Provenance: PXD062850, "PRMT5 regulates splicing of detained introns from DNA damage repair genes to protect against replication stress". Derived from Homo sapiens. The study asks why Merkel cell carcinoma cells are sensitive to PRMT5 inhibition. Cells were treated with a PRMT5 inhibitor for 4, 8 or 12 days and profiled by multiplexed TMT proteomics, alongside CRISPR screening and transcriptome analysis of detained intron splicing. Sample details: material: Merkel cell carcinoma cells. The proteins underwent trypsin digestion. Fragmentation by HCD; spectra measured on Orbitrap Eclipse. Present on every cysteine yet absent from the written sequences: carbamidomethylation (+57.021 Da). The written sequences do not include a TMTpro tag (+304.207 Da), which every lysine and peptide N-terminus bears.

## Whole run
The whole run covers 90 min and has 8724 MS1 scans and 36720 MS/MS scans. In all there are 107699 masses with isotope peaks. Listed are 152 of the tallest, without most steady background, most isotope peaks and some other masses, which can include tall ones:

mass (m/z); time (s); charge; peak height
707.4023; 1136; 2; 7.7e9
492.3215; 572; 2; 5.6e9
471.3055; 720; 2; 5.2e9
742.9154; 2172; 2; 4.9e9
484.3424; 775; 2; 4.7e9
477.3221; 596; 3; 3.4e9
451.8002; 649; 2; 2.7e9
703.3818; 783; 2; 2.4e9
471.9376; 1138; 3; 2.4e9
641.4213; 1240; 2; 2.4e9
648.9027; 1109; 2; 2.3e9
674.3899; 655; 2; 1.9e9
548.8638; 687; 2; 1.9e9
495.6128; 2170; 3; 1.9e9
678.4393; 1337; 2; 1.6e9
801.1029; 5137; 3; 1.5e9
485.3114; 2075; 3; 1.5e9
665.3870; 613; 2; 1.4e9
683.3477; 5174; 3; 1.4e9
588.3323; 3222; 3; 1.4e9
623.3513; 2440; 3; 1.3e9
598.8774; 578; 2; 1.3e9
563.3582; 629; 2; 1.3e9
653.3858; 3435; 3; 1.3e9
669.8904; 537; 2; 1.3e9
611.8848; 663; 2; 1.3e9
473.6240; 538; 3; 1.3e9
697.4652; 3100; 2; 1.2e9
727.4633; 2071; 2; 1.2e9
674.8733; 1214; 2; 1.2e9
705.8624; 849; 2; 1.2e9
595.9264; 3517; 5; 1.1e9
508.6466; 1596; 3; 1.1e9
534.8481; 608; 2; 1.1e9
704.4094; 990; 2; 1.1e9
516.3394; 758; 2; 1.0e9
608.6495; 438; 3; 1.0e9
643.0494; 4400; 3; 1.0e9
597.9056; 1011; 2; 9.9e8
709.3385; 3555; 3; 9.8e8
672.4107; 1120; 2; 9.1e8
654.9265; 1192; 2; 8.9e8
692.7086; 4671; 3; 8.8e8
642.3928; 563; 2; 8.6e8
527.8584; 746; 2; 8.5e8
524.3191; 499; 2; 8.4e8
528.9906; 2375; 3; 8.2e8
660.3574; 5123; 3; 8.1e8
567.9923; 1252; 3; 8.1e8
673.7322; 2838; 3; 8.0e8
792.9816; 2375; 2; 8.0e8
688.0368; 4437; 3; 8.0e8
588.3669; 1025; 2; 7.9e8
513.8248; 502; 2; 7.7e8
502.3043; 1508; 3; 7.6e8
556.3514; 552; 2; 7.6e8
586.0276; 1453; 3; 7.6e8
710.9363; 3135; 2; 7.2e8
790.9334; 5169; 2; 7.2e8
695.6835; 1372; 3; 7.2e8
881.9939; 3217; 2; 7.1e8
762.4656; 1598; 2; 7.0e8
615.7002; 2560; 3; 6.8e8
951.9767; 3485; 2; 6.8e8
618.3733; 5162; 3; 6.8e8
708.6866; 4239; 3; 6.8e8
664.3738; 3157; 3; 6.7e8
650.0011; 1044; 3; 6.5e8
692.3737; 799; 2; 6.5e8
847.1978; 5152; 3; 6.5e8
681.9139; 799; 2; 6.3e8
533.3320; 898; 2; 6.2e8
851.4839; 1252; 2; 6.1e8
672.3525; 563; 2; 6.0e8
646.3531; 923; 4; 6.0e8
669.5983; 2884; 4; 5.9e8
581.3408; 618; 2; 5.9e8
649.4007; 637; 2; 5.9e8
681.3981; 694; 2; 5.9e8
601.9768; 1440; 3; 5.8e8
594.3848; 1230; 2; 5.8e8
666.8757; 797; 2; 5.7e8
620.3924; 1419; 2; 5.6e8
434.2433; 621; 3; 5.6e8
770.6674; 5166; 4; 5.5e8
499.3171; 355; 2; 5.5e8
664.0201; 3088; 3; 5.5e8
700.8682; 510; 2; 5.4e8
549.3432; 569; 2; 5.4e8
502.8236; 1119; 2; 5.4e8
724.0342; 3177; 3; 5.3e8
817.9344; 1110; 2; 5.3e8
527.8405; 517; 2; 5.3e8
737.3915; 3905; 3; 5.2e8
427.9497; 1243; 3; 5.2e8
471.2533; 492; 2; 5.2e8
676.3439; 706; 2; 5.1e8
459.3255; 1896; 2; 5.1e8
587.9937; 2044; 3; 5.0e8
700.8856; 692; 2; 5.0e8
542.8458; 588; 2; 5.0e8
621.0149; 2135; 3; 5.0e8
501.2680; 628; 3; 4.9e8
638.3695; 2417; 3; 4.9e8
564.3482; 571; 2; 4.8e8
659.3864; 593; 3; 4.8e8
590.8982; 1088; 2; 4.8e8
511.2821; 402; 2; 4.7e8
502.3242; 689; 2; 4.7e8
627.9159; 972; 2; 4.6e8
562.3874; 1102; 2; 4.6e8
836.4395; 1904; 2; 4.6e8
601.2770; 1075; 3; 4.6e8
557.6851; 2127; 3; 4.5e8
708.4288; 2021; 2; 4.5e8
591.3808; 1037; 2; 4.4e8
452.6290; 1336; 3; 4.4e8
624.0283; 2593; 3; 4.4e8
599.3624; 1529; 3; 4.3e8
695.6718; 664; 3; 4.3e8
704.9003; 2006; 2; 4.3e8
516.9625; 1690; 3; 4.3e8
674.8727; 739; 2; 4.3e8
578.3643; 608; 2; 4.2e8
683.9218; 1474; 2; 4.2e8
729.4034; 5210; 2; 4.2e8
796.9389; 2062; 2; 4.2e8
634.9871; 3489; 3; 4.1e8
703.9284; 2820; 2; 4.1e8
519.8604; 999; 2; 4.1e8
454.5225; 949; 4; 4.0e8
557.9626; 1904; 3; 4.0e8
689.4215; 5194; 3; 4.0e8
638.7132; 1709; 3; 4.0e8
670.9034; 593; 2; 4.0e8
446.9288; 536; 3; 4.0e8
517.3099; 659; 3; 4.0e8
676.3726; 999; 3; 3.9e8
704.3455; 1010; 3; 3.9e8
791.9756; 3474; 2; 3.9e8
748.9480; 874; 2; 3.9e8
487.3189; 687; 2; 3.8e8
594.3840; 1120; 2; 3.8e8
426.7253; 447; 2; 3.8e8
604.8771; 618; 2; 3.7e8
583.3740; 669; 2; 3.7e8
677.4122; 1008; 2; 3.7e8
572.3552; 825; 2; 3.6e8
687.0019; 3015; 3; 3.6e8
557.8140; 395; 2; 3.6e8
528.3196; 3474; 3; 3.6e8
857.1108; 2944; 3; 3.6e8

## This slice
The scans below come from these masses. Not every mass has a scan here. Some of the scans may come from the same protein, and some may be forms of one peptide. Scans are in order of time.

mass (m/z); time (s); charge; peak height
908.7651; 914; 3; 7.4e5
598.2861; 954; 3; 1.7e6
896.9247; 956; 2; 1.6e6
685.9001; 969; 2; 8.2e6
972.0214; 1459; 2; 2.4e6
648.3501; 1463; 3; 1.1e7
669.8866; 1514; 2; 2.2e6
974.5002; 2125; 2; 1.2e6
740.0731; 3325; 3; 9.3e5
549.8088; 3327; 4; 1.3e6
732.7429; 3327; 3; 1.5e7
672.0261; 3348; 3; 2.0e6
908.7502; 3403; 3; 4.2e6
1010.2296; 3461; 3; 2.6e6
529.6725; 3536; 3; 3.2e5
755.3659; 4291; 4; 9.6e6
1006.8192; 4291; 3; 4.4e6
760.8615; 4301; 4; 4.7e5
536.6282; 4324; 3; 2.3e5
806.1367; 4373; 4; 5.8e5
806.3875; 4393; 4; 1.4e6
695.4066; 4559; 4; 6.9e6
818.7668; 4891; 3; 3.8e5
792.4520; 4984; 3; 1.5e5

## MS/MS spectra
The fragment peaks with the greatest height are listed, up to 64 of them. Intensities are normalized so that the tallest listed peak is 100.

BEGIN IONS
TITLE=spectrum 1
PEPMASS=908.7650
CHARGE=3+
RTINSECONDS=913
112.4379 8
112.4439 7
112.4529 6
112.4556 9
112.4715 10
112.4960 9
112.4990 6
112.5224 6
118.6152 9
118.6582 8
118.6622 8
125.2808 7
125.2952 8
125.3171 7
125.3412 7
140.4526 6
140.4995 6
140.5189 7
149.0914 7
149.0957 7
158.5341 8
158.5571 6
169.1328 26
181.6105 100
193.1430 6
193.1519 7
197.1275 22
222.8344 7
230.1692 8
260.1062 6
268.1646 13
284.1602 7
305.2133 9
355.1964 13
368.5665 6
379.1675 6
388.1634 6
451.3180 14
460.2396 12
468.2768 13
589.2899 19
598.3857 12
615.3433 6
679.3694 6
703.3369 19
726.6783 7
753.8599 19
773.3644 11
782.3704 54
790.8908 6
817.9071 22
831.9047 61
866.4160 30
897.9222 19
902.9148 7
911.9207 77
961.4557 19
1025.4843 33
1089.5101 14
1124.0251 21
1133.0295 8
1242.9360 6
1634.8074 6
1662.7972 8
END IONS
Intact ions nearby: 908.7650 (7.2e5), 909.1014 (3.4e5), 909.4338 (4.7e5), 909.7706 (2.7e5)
Rank 1: QGADREESPMTGVCVQQSPVASS
Certainty: 90%
Explained peaks: 169.1328 -> internal PV-CO, 197.1275 -> internal PV, 260.1062 -> internal VC, 268.1646 -> internal PVA, 284.1602 -> internal SPV, 305.2133 -> tag ion, 355.1964 -> internal SPVA, 388.1634 -> internal CVQ, 460.2396 -> y5, 589.2899 -> b8^2, 703.3369 -> b10^2, 753.8599 -> b11^2, 773.3644 -> b12-H2O^2, 782.3704 -> b12^2, 831.9047 -> b13^2, 902.9148 -> b14-H2O^2, 911.9207 -> b14^2, 961.4557 -> b15^2, 1025.4843 -> b16^2, 1089.5101 -> b17^2, 1124.0251 -> b18-H2O^2, 1133.0295 -> b18^2, 1634.8074 -> a13, 1662.7972 -> b13

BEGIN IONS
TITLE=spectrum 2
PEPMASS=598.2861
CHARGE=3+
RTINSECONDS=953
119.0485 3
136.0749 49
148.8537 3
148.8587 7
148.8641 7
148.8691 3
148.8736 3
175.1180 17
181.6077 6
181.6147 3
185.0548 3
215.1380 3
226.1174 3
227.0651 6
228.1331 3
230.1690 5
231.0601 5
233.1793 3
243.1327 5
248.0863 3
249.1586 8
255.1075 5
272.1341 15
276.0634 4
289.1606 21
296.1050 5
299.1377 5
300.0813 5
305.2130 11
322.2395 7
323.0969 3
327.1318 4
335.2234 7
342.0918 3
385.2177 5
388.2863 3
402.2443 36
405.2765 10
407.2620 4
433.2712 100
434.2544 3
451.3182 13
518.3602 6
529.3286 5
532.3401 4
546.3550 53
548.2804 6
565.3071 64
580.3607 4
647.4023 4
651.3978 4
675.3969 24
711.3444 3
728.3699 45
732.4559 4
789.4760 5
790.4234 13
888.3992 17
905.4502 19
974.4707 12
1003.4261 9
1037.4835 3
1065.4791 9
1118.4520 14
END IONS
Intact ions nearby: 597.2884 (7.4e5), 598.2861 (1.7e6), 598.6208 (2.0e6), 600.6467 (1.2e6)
Rank 1: QLEDDCYYINR
Certainty: 99%
Explained peaks: 136.0749 -> imm. Y, 175.1180 -> y1, 215.1380 -> internal LE-CO, 228.1331 -> internal IN, 231.0601 -> internal DD, 243.1327 -> internal LE, 272.1341 -> y2-NH3, 276.0634 -> internal DC, 289.1606 -> y2, 299.1377 -> internal YY-CO, 305.2130 -> tag ion, 327.1318 -> internal YY, 385.2177 -> y3-NH3, 402.2443 -> y3, 405.2765 -> a1, 433.2712 -> b1, 518.3602 -> a2, 529.3286 -> b2-NH3, 546.3550 -> b2, 548.2804 -> y4-NH3, 565.3071 -> y4, 647.4023 -> a3, 675.3969 -> b3, 711.3444 -> y5-NH3, 728.3699 -> y5, 790.4234 -> b4, 888.3992 -> y6, 905.4502 -> b5, 1003.4261 -> y7, 1037.4835 -> a6, 1065.4791 -> b6, 1118.4520 -> y8

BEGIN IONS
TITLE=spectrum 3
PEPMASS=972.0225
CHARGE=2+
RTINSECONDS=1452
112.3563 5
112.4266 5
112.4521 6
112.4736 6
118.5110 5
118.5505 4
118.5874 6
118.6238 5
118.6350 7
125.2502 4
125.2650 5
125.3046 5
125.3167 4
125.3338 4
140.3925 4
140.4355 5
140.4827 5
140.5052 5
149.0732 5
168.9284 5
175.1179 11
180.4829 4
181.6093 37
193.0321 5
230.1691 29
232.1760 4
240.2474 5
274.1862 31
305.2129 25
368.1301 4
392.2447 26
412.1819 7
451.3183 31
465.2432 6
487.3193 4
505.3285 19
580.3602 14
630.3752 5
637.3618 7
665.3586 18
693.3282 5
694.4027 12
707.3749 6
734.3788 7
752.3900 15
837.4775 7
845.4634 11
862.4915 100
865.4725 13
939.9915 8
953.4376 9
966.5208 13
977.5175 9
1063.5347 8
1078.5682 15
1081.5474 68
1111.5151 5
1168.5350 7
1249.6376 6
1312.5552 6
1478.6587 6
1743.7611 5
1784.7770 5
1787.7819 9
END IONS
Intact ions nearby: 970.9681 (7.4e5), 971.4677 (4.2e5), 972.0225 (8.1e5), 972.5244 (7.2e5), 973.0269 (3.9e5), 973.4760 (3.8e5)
Rank 1: SLCSITDPANEK
Certainty: 99%
Explained peaks: 305.2129 -> tag ion, 392.2447 -> b1, 412.1819 -> internal PANE, 451.3183 -> y1, 487.3193 -> b2-H2O, 505.3285 -> b2, 580.3602 -> y2, 637.3618 -> a3, 665.3586 -> b3, 694.4027 -> y3, 734.3788 -> b4-H2O, 752.3900 -> b4, 837.4775 -> a5, 845.4634 -> y5-NH3, 862.4915 -> y5, 865.4725 -> b5, 966.5208 -> b6, 977.5175 -> y6, 1063.5347 -> b7-H2O, 1078.5682 -> y7, 1081.5474 -> b7, 1249.6376 -> b9

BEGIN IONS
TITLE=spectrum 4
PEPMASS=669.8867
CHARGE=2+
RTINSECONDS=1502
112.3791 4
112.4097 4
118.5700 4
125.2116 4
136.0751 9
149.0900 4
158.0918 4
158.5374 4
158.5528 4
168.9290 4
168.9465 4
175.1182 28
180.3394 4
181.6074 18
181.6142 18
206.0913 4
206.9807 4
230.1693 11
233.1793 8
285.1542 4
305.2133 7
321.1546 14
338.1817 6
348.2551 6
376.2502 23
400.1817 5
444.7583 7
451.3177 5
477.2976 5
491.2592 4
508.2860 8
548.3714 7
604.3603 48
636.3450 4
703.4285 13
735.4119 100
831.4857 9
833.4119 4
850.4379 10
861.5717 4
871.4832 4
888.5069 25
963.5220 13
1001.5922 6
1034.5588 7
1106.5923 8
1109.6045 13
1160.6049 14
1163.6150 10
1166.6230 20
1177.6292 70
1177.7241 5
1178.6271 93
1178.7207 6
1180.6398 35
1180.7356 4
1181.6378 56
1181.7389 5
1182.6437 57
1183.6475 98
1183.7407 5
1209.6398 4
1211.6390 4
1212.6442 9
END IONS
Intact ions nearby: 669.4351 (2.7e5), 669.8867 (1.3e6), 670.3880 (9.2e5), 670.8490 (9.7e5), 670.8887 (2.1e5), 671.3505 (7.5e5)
Rank 1: ALDVQGIYR
Certainty: 99%
Explained peaks: 136.0751 -> imm. Y, 158.0918 -> y1-NH3, 175.1182 -> y1, 285.1542 -> internal VQG, 305.2133 -> tag ion, 321.1546 -> y2-NH3, 338.1817 -> y2, 348.2551 -> a1, 376.2502 -> b1, 400.1817 -> internal DVQG, 491.2592 -> y4-NH3, 508.2860 -> y4, 604.3603 -> b3, 636.3450 -> y5, 703.4285 -> b4, 735.4119 -> y6, 831.4857 -> b5, 833.4119 -> y7-NH3, 850.4379 -> y7, 871.4832 -> b6-NH3, 888.5069 -> b6, 963.5220 -> y8, 1001.5922 -> b7

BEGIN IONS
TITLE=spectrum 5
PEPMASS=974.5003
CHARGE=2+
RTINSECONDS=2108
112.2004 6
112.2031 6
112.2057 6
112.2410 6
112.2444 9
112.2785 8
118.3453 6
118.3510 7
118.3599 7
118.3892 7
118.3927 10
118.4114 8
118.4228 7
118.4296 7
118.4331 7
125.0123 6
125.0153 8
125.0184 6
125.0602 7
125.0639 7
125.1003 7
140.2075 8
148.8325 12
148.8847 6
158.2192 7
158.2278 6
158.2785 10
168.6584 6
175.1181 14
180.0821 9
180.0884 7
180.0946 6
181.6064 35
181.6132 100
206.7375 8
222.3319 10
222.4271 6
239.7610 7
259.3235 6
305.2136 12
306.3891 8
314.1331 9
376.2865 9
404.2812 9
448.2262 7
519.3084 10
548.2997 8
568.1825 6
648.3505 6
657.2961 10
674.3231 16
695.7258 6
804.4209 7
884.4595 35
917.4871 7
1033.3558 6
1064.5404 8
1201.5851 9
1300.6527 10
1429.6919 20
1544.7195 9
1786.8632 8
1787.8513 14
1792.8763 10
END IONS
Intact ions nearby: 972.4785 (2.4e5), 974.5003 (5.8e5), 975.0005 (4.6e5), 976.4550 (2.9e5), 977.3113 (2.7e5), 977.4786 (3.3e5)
Rank 1: VDEVSTEPIPESWR
Certainty: 99%
Explained peaks: 175.1181 -> y1, 305.2136 -> tag ion, 314.1331 -> internal PES, 376.2865 -> a1, 404.2812 -> b1, 448.2262 -> y3, 519.3084 -> b2, 648.3505 -> b3, 657.2961 -> y5-NH3, 674.3231 -> y5, 884.4595 -> y7, 917.4871 -> b6-H2O, 1064.5404 -> b7, 1201.5851 -> y10, 1300.6527 -> y11, 1429.6919 -> y12, 1544.7195 -> y13

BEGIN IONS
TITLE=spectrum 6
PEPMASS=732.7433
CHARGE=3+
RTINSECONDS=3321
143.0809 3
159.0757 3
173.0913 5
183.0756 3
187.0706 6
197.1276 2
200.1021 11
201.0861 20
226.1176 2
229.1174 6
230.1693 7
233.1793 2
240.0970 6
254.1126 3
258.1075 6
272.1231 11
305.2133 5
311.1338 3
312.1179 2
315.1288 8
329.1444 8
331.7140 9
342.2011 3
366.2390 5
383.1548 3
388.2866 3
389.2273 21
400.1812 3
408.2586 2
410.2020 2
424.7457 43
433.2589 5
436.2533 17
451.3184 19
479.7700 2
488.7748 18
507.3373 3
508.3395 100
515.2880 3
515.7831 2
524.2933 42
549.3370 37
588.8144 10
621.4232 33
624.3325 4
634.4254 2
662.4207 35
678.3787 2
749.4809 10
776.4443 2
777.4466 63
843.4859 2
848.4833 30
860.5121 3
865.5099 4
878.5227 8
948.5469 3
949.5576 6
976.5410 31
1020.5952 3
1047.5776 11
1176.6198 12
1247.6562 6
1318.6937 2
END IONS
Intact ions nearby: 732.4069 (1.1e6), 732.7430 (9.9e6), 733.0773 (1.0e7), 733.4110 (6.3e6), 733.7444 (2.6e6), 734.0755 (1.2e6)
Rank 1: MLIDAQAEAAEQLGK
Certainty: 99%
Explained peaks: 143.0809 -> internal AA, 159.0757 -> internal DA-CO, 173.0913 -> internal AE-CO, 183.0756 -> internal AE-H2O, 187.0706 -> internal DA, 200.1021 -> internal AQ, 201.0861 -> internal AE, 229.1174 -> internal ID, 240.0970 -> internal EQ-H2O, 254.1126 -> internal AEA-H2O, 258.1075 -> internal EQ, 272.1231 -> internal AEA, 305.2133 -> tag ion, 311.1338 -> internal QAE-H2O, 315.1288 -> internal DAQ, 329.1444 -> internal QAE, 342.2011 -> internal LID, 400.1812 -> internal AQAE, 408.2586 -> a1, 436.2533 -> b1, 451.3184 -> y1, 508.3395 -> y2, 549.3370 -> b2, 621.4232 -> y3, 634.4254 -> a3, 662.4207 -> b3, 749.4809 -> y4, 777.4466 -> b4, 848.4833 -> b5, 860.5121 -> y5-H2O, 878.5227 -> y5, 948.5469 -> a6, 949.5576 -> y6, 976.5410 -> b6, 1020.5952 -> y7, 1047.5776 -> b7, 1176.6198 -> b8, 1247.6562 -> b9, 1318.6937 -> b10

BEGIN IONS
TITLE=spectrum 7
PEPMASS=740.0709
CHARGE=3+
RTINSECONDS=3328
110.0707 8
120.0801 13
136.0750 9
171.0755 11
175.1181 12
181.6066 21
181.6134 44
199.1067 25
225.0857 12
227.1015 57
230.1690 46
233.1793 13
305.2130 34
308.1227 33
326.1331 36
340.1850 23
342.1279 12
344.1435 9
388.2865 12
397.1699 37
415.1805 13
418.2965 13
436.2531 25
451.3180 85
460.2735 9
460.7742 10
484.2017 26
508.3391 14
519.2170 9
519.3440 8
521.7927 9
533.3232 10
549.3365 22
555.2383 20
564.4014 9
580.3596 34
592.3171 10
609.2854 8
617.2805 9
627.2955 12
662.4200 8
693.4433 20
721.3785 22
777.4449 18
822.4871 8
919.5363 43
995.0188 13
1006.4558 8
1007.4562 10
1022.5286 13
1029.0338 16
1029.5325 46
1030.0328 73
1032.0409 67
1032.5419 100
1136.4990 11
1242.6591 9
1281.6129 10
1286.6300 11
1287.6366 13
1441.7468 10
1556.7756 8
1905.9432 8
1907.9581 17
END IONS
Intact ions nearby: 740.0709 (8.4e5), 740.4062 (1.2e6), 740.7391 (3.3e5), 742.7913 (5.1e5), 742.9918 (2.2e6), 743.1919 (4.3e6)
Compared with scan 6, this peptide measures about 21.98 Da heavier. The peaks in common include scan 6's b1, b2, b3, b4, y1 and y2.
Rank 1: MLIDAQAEAAEQLGK + a sodium ion in place of a proton (+21.982 Da) (site open)
Certainty: 90%
Explained peaks: 305.2130 -> tag ion, 436.2531 -> b1, 451.3180 -> y1, 508.3391 -> y2, 549.3365 -> b2, 662.4200 -> b3, 721.3785 -> y11^2, 777.4449 -> b4, 1242.6591 -> y9, 1441.7468 -> y11, 1556.7756 -> y12

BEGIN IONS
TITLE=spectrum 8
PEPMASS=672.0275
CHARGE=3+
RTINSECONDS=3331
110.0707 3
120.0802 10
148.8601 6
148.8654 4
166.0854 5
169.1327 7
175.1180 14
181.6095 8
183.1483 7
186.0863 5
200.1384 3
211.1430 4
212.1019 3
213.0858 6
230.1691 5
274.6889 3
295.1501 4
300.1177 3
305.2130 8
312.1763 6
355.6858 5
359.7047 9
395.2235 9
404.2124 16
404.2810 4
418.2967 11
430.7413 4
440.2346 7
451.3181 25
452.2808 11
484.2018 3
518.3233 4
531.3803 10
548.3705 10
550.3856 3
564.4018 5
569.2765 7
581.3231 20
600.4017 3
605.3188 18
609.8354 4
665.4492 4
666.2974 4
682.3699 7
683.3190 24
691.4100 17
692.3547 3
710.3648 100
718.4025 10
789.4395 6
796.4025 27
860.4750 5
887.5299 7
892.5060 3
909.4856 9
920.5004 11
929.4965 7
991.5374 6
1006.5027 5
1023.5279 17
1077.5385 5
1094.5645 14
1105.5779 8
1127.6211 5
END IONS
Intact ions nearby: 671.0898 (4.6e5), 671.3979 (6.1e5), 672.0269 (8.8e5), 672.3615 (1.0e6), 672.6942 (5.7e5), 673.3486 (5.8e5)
Rank 1: FEEPLANLLNEQHR
Certainty: 99%
Explained peaks: 110.0707 -> imm. H, 120.0802 -> imm. F, 175.1180 -> y1, 183.1483 -> internal PL-CO, 186.0863 -> internal AN, 211.1430 -> internal PL, 295.1501 -> y2-NH3, 305.2130 -> tag ion, 312.1763 -> y2, 440.2346 -> y3, 452.2808 -> b1, 569.2765 -> y4, 581.3231 -> b2, 666.2974 -> y5-NH3, 682.3699 -> a3, 683.3190 -> y5, 692.3547 -> b3-H2O, 710.3648 -> b3, 796.4025 -> y6, 892.5060 -> a5, 909.4856 -> y7, 920.5004 -> b5, 991.5374 -> b6, 1006.5027 -> y8-NH3, 1023.5279 -> y8, 1077.5385 -> y9-NH3, 1094.5645 -> y9, 1105.5779 -> b7

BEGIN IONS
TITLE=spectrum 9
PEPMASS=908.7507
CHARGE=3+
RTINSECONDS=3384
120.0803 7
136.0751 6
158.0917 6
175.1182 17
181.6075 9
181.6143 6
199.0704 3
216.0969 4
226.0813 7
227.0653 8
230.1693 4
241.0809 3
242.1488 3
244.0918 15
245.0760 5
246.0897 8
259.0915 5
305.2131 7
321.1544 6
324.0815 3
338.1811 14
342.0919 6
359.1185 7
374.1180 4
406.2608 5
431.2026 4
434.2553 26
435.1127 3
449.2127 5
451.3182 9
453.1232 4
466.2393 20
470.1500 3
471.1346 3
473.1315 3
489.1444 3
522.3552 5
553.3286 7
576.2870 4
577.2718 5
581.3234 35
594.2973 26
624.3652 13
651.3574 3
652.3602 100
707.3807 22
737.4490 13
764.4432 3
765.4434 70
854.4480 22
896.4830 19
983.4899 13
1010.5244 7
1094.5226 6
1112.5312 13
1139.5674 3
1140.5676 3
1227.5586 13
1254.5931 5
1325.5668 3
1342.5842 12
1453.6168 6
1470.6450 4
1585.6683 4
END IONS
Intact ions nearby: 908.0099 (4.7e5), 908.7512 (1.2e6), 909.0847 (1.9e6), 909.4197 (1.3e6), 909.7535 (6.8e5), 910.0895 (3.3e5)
Rank 1: EFAIMNEDQDDEEFLQQYR
Certainty: 99%
Explained peaks: 120.0803 -> imm. F, 136.0751 -> imm. Y, 158.0917 -> y1-NH3, 175.1182 -> y1, 216.0969 -> internal NE-CO, 226.0813 -> internal NE-H2O, 227.0653 -> internal ED-H2O, 241.0809 -> internal EE-H2O, 242.1488 -> internal LQ, 244.0918 -> internal NE, 245.0760 -> internal ED, 246.0897 -> internal MN, 259.0915 -> internal EE, 305.2131 -> tag ion, 321.1544 -> y2-NH3, 338.1811 -> y2, 359.1185 -> internal NED, 374.1180 -> internal DEE, 406.2608 -> a1, 434.2553 -> b1, 449.2127 -> y3-NH3, 466.2393 -> y3, 489.1444 -> internal DDEE, 553.3286 -> a2, 576.2870 -> y4-H2O, 577.2718 -> y4-NH3, 581.3234 -> b2, 594.2973 -> y4, 624.3652 -> a3, 652.3602 -> b3, 707.3807 -> y5, 737.4490 -> a4, 765.4434 -> b4, 854.4480 -> y6, 896.4830 -> b5, 983.4899 -> y7, 1010.5244 -> b6, 1094.5226 -> y8-H2O, 1112.5312 -> y8, 1139.5674 -> b7, 1140.5676 -> b7 M+1, 1227.5586 -> y9, 1254.5931 -> b8, 1325.5668 -> y10-NH3, 1342.5842 -> y10, 1453.6168 -> y11-NH3, 1470.6450 -> y11, 1585.6683 -> y12

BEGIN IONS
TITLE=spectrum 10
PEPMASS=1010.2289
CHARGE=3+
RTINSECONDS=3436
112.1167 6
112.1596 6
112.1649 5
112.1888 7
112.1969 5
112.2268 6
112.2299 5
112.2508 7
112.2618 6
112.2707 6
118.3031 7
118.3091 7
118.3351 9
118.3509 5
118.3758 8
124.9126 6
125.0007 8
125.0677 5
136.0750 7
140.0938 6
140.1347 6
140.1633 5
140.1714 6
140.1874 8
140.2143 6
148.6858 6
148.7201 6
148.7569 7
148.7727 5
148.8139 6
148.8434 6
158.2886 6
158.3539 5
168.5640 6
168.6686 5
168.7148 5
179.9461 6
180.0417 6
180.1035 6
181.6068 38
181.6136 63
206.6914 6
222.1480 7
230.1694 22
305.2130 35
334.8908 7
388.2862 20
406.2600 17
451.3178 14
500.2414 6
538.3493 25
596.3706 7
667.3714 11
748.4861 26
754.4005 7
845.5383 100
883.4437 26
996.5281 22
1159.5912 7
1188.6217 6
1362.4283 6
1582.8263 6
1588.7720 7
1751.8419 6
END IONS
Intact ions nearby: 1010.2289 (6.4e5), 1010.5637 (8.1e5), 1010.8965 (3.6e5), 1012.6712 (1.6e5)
Rank 1: TFNSELYSLNDYKPPISK
Certainty: 99%
Explained peaks: 136.0750 -> imm. Y, 305.2130 -> tag ion, 406.2600 -> b1, 451.3178 -> y1, 538.3493 -> y2, 667.3714 -> b3, 748.4861 -> y4, 754.4005 -> b4, 845.5383 -> y5, 883.4437 -> b5, 996.5281 -> b6, 1159.5912 -> b7, 1588.7720 -> b11, 1751.8419 -> b12

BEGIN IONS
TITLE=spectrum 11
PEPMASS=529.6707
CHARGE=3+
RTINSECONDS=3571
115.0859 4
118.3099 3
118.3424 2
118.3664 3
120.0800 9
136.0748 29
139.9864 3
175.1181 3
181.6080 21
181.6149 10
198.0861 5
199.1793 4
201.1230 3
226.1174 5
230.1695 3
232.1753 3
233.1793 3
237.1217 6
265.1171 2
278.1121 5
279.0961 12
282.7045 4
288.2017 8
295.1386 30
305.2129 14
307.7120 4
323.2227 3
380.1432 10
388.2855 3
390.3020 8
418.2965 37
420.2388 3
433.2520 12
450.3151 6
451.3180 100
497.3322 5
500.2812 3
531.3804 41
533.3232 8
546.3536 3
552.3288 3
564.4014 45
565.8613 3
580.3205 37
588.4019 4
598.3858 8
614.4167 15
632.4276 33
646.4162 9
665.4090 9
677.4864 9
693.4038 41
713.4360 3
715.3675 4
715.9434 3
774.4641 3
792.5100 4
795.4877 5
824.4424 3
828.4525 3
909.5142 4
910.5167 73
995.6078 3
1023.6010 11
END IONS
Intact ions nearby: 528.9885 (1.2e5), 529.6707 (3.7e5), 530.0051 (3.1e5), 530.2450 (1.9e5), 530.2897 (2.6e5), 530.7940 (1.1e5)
Rank 1: IITYDLIK
Certainty: 99%
Explained peaks: 136.0748 -> imm. Y, 237.1217 -> internal TY-CO, 265.1171 -> internal TY, 279.0961 -> internal YD, 282.7045 -> y2^2, 305.2129 -> tag ion, 380.1432 -> internal TYD, 390.3020 -> a1, 418.2965 -> b1, 451.3180 -> y1, 531.3804 -> b2, 564.4014 -> y2, 614.4167 -> b3-H2O, 632.4276 -> b3, 677.4864 -> y3, 792.5100 -> y4, 795.4877 -> b4, 910.5167 -> b5, 995.6078 -> a6, 1023.6010 -> b6

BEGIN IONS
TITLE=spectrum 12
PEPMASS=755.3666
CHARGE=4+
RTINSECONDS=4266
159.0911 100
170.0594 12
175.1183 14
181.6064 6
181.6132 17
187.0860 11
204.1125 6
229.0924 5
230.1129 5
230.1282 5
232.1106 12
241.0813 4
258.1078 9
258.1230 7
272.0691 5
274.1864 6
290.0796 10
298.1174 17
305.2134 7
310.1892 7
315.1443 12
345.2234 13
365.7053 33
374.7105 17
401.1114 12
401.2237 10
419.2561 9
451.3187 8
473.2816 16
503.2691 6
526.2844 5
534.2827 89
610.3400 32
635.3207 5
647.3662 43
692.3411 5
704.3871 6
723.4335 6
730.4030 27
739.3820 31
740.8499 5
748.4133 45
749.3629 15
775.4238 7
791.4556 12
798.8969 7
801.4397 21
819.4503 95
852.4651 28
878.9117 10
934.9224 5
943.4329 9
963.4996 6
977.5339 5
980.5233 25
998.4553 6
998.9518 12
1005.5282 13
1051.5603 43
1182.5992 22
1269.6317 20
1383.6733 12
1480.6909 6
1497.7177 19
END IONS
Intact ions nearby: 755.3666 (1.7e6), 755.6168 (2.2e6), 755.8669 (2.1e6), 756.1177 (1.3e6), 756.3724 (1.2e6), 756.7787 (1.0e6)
Rank 1: NDITAWQECVNNSMAQLEHQAVR
Certainty: 99%
Explained peaks: 159.0911 -> imm. W, 175.1183 -> y1, 229.0924 -> internal NN, 230.1129 -> internal QE-CO, 230.1282 -> internal AW-CO, 258.1078 -> internal QE, 258.1230 -> internal AW, 272.0691 -> internal EC-H2O, 274.1864 -> y2, 290.0796 -> internal EC, 305.2134 -> tag ion, 315.1443 -> internal WQ, 345.2234 -> y3, 419.2561 -> b1, 473.2816 -> y4, 526.2844 -> y9^2, 534.2827 -> b2, 610.3400 -> y5, 635.3207 -> y11^2, 647.3662 -> b3, 692.3411 -> y12^2, 730.4030 -> b4-H2O, 739.3820 -> y6, 740.8499 -> y13-NH3^2, 748.4133 -> b4, 749.3629 -> y13^2, 791.4556 -> a5, 798.8969 -> y14^2, 801.4397 -> b5-H2O, 819.4503 -> b5, 852.4651 -> y7, 878.9117 -> y15^2, 934.9224 -> y16-NH3^2, 943.4329 -> y16^2, 963.4996 -> y8-NH3, 977.5339 -> a6, 980.5233 -> y8, 998.4553 -> y17-H2O^2, 998.9518 -> y17-NH3^2, 1005.5282 -> b6, 1051.5603 -> y9, 1182.5992 -> y10, 1269.6317 -> y11, 1383.6733 -> y12, 1480.6909 -> y13-NH3, 1497.7177 -> y13

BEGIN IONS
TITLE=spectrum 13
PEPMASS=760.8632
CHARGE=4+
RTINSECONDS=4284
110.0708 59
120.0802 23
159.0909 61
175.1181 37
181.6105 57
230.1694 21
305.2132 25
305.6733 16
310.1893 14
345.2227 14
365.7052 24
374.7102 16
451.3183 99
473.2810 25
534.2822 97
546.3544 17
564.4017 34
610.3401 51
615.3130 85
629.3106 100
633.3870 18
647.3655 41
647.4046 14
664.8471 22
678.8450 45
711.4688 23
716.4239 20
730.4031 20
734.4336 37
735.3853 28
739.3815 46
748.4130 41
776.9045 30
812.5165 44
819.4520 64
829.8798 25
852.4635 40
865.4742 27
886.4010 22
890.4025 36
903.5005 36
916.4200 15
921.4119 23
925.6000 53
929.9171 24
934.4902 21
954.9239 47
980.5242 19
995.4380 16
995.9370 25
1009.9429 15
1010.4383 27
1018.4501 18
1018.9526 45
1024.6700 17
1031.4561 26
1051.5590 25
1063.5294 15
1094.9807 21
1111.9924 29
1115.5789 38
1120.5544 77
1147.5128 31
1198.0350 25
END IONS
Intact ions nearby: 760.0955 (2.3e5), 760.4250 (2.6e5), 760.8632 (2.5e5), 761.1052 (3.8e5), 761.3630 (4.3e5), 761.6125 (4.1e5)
Against scan 12, the neutral mass is about 21.99 Da heavier. Recurring here: scan 12's y1, y3, y4, y5, y6, y7, y8 and y9.
Rank 1: NDITAWQECVNNSMAQLEHQAVR + a sodium ion in place of a proton (+21.982 Da) (site open)
Certainty: 90%
Explained peaks: 110.0708 -> imm. H, 159.0909 -> imm. W, 175.1181 -> y1, 305.2132 -> tag ion, 305.6733 -> y5^2, 345.2227 -> y3, 473.2810 -> y4, 534.2822 -> b2, 610.3401 -> y5, 647.3655 -> b3, 730.4031 -> b4-H2O, 739.3815 -> y6, 748.4130 -> b4, 819.4520 -> b5, 852.4635 -> y7, 980.5242 -> y8, 1009.9429 -> y17-NH3^2, 1010.4383 -> y17-NH3^2 M+1, 1018.4501 -> y17^2, 1051.5590 -> y9, 1115.5789 -> b7-H2O

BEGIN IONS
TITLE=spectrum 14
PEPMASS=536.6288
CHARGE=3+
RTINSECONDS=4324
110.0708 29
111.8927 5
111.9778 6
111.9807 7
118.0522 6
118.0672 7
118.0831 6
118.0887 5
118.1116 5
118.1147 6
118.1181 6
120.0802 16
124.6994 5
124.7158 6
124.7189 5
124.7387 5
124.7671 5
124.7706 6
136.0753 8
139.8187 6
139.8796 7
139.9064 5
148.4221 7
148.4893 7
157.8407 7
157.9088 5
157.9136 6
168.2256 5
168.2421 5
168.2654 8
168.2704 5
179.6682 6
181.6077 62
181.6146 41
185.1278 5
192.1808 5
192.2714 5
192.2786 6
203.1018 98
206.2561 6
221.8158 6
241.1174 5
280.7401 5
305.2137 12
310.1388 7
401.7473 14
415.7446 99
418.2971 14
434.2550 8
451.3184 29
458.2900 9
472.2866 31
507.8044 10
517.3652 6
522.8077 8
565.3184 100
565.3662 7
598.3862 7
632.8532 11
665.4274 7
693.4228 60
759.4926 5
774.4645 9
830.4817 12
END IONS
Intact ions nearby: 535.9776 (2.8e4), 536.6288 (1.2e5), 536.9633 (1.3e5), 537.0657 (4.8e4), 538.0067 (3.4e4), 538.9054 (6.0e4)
Rank 1: LFQHIADYLPS
Certainty: 99%
Explained peaks: 110.0708 -> imm. H, 120.0802 -> imm. F, 136.0753 -> imm. Y, 185.1278 -> internal IA, 203.1018 -> y2, 305.2137 -> tag ion, 415.7446 -> b4^2, 418.2971 -> b1, 472.2866 -> b5^2, 507.8044 -> b6^2, 565.3184 -> b7^2, 565.3662 -> b2, 665.4274 -> a3, 693.4228 -> b3, 830.4817 -> b4

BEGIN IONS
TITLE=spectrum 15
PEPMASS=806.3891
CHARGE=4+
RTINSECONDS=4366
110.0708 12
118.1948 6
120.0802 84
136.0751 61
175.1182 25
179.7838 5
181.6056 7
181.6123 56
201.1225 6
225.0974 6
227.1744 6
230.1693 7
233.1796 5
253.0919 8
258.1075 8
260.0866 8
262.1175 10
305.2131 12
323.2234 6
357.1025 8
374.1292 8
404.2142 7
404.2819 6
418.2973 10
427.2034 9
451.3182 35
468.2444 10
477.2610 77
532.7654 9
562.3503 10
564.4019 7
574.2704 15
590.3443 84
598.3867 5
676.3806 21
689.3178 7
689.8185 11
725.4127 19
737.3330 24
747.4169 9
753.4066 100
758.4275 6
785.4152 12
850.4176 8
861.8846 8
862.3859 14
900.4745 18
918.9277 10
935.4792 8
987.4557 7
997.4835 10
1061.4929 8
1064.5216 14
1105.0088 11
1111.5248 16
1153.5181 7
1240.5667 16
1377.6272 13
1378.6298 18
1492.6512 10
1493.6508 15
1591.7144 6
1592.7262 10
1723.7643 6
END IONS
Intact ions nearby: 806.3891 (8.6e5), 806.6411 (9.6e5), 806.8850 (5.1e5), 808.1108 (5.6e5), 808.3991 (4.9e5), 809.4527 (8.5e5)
Rank 1: GDLYFNSGDLLMVDHENFIYFHDR as its M+1 isotope
Certainty: 98%
Explained peaks: 110.0708 -> imm. H, 120.0802 -> imm. F, 136.0751 -> imm. Y, 175.1182 -> y1, 225.0974 -> internal DH-CO, 227.1744 -> internal LL, 253.0919 -> internal DH, 260.0866 -> internal SGD, 262.1175 -> internal FN, 305.2131 -> tag ion, 374.1292 -> internal NSGD, 427.2034 -> y3, 477.2610 -> b2, 562.3503 -> a3, 574.2704 -> y4, 590.3443 -> b3, 689.3178 -> y10^2, 689.8185 -> y10^2 M+1, 725.4127 -> a4, 737.3330 -> y5, 753.4066 -> b4, 850.4176 -> y6, 861.8846 -> y13^2, 862.3859 -> y13^2 M+1, 900.4745 -> b5, 997.4835 -> y7, 1111.5248 -> y8, 1240.5667 -> y9, 1377.6272 -> y10, 1378.6298 -> y10 M+1, 1492.6512 -> y11, 1493.6508 -> y11 M+1, 1591.7144 -> y12, 1592.7262 -> y12 M+1

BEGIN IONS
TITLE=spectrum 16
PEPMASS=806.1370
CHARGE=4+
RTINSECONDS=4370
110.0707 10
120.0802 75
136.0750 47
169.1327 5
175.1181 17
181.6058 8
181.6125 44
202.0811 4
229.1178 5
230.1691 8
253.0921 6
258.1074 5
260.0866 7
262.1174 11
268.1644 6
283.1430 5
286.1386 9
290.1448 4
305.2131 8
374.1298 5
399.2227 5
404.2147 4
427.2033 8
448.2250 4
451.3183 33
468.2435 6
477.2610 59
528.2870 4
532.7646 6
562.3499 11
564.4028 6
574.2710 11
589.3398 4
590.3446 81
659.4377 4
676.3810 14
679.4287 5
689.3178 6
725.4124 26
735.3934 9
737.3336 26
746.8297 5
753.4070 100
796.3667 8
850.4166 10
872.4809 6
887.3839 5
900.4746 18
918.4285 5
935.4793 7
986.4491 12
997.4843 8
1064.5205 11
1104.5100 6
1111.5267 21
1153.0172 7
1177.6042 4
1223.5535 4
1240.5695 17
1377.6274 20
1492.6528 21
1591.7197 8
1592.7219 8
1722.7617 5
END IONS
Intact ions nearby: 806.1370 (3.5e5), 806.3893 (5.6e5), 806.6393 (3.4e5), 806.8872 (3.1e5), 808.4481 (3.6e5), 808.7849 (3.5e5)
Rank 1: GDLYFNSGDLLMVDHENFIYFHDR
Certainty: 99%
Explained peaks: 110.0707 -> imm. H, 120.0802 -> imm. F, 136.0750 -> imm. Y, 175.1181 -> y1, 202.0811 -> internal NS, 229.1178 -> internal DL, 253.0921 -> internal DH, 260.0866 -> internal SGD, 262.1174 -> internal FN, 286.1386 -> internal GDL, 290.1448 -> y2, 305.2131 -> tag ion, 374.1298 -> internal NSGD, 399.2227 -> internal GDLL, 427.2033 -> y3, 477.2610 -> b2, 562.3499 -> a3, 574.2710 -> y4, 590.3446 -> b3, 689.3178 -> y10^2, 725.4124 -> a4, 735.3934 -> b4-H2O, 737.3336 -> y5, 746.8297 -> y11^2, 753.4070 -> b4, 796.3667 -> y12^2, 850.4166 -> y6, 872.4809 -> a5, 900.4746 -> b5, 918.4285 -> y14^2, 997.4843 -> y7, 1104.5100 -> y18^2, 1111.5267 -> y8, 1153.0172 -> y19-NH3^2, 1223.5535 -> y9-NH3, 1240.5695 -> y9, 1377.6274 -> y10, 1492.6528 -> y11, 1591.7197 -> y12, 1592.7219 -> y12 M+1, 1722.7617 -> y13

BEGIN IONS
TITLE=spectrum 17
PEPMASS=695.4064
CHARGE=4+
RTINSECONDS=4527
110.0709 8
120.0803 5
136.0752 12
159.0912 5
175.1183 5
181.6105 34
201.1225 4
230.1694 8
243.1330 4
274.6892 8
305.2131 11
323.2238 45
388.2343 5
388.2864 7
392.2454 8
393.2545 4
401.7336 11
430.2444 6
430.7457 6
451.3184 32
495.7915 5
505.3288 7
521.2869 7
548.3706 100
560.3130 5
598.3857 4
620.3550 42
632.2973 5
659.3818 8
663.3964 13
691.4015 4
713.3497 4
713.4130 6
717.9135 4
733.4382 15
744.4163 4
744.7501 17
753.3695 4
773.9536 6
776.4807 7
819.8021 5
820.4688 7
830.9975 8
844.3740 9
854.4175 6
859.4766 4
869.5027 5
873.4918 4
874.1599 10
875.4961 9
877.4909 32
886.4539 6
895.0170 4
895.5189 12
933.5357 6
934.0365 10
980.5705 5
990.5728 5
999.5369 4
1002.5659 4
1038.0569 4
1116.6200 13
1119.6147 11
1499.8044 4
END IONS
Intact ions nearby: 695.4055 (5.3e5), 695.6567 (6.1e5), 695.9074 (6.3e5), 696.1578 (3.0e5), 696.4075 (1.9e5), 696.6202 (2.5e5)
Rank 1: unidentified

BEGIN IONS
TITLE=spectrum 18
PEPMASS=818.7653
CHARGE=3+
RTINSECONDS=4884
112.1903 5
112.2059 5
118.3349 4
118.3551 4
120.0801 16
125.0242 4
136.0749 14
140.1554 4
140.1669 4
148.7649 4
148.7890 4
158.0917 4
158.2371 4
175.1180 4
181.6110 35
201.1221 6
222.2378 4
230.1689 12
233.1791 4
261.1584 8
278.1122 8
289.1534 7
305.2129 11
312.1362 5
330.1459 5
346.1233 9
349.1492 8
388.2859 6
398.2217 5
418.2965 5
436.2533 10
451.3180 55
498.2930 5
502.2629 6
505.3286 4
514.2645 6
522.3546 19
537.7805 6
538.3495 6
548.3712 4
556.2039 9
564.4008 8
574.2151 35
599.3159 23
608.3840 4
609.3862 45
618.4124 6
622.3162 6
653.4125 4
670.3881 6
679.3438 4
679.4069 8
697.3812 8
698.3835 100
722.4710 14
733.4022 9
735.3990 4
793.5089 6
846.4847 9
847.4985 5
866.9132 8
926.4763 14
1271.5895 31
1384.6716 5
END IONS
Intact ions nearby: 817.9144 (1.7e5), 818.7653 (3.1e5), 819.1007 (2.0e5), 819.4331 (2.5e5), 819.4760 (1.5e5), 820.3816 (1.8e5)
Rank 1: MYVPMTEDIYNAISAK
Certainty: 99%
Explained peaks: 136.0749 -> imm. Y, 201.1221 -> internal IS, 278.1122 -> internal YN, 305.2129 -> tag ion, 312.1362 -> internal PMT-H2O, 330.1459 -> internal PMT, 346.1233 -> internal TED, 349.1492 -> internal YNA, 436.2533 -> b1, 451.3180 -> y1, 505.3286 -> y2-NH3, 522.3546 -> y2, 574.2151 -> internal PMTED, 599.3159 -> b2, 609.3862 -> y3, 670.3881 -> a3, 698.3835 -> b3, 722.4710 -> y4, 793.5089 -> y5, 926.4763 -> b5, 1271.5895 -> b8, 1384.6716 -> b9

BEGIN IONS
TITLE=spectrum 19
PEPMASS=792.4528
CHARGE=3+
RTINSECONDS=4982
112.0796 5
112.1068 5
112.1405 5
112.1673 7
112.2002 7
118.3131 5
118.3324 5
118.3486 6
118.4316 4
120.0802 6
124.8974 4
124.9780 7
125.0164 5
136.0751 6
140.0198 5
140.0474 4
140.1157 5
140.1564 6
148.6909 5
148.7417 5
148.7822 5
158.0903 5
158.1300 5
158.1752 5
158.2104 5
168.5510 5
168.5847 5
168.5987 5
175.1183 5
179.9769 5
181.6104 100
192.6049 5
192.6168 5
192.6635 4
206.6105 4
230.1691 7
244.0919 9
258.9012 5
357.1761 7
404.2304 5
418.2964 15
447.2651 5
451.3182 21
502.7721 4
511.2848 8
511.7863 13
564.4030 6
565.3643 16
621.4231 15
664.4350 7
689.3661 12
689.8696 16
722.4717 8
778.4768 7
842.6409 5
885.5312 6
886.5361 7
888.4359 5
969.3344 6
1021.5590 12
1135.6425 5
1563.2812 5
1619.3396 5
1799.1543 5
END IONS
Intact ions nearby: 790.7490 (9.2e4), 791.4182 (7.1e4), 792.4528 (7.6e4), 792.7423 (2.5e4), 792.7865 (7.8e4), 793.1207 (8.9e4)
Rank 1: IFVNNELNELYTGLK
Certainty: 99%
Explained peaks: 120.0802 -> imm. F, 136.0751 -> imm. Y, 357.1761 -> internal NEL, 418.2964 -> b1, 451.3182 -> y1, 564.4030 -> y2, 565.3643 -> b2, 621.4231 -> y3, 664.4350 -> b3, 722.4717 -> y4, 778.4768 -> b4, 885.5312 -> y5, 886.5361 -> y5 M+1, 1021.5590 -> b6

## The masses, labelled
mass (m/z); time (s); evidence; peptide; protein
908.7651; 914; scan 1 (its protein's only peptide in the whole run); QGADREESPMTGVCVQQSPVASS; DYRK1A (rests on one peptide)
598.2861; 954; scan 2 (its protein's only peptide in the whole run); QLEDDCYYINR; MSL3 (or a close relative) (rests on one peptide)
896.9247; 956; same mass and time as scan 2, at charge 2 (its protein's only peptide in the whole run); QLEDDCYYINR; MSL3 (or a close relative) (rests on one peptide)
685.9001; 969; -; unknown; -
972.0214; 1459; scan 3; SLCSITDPANEK; RAP1GDS1
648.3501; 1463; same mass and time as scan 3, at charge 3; SLCSITDPANEK; RAP1GDS1
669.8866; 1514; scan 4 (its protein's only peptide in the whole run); ALDVQGIYR; GMIP (rests on one peptide)
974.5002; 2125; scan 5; VDEVSTEPIPESWR; SLC27A2
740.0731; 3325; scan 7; MLIDAQAEAAEQLGK with a sodium ion in place of a proton (+21.982 Da); the site is not settled; RAP1GDS1
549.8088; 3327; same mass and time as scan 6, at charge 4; MLIDAQAEAAEQLGK; RAP1GDS1
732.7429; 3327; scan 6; MLIDAQAEAAEQLGK; RAP1GDS1
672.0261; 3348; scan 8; FEEPLANLLNEQHR; GON4L
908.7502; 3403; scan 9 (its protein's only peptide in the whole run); EFAIMNEDQDDEEFLQQYR; PDCL (rests on one peptide)
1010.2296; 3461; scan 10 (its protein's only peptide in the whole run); TFNSELYSLNDYKPPISK; SCAF8 (rests on one peptide)
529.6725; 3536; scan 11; IITYDLIK; SLC27A2
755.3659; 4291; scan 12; NDITAWQECVNNSMAQLEHQAVR; BCAS2
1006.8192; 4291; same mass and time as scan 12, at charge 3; NDITAWQECVNNSMAQLEHQAVR; BCAS2
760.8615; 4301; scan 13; NDITAWQECVNNSMAQLEHQAVR with a sodium ion in place of a proton (+21.982 Da); the site is not settled; BCAS2
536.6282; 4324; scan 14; LFQHIADYLPS; SLC27A2
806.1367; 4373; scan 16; GDLYFNSGDLLMVDHENFIYFHDR; SLC27A2
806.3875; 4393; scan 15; GDLYFNSGDLLMVDHENFIYFHDR as its M+1 isotope; SLC27A2
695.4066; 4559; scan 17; unknown; -
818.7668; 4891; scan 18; MYVPMTEDIYNAISAK; SLC27A2
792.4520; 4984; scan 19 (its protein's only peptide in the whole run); IFVNNELNELYTGLK; METTL15 (rests on one peptide)

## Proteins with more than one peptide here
- Scans 3, 6 and 7: 2 peptides of Rap1 GTPase-GDP dissociation stimulator 1 (RAP1GDS1, P52306). These scans cover residues 142-153 and 428-442 of its 607 residues.
- Scans 5, 11, 14, 15, 16 and 18: 5 peptides of Long-chain fatty acid transport protein 2 (SLC27A2, O14975). These scans cover residues 198-211, 391-398, 457-480, 542-552 and 601-616 of its 620 residues.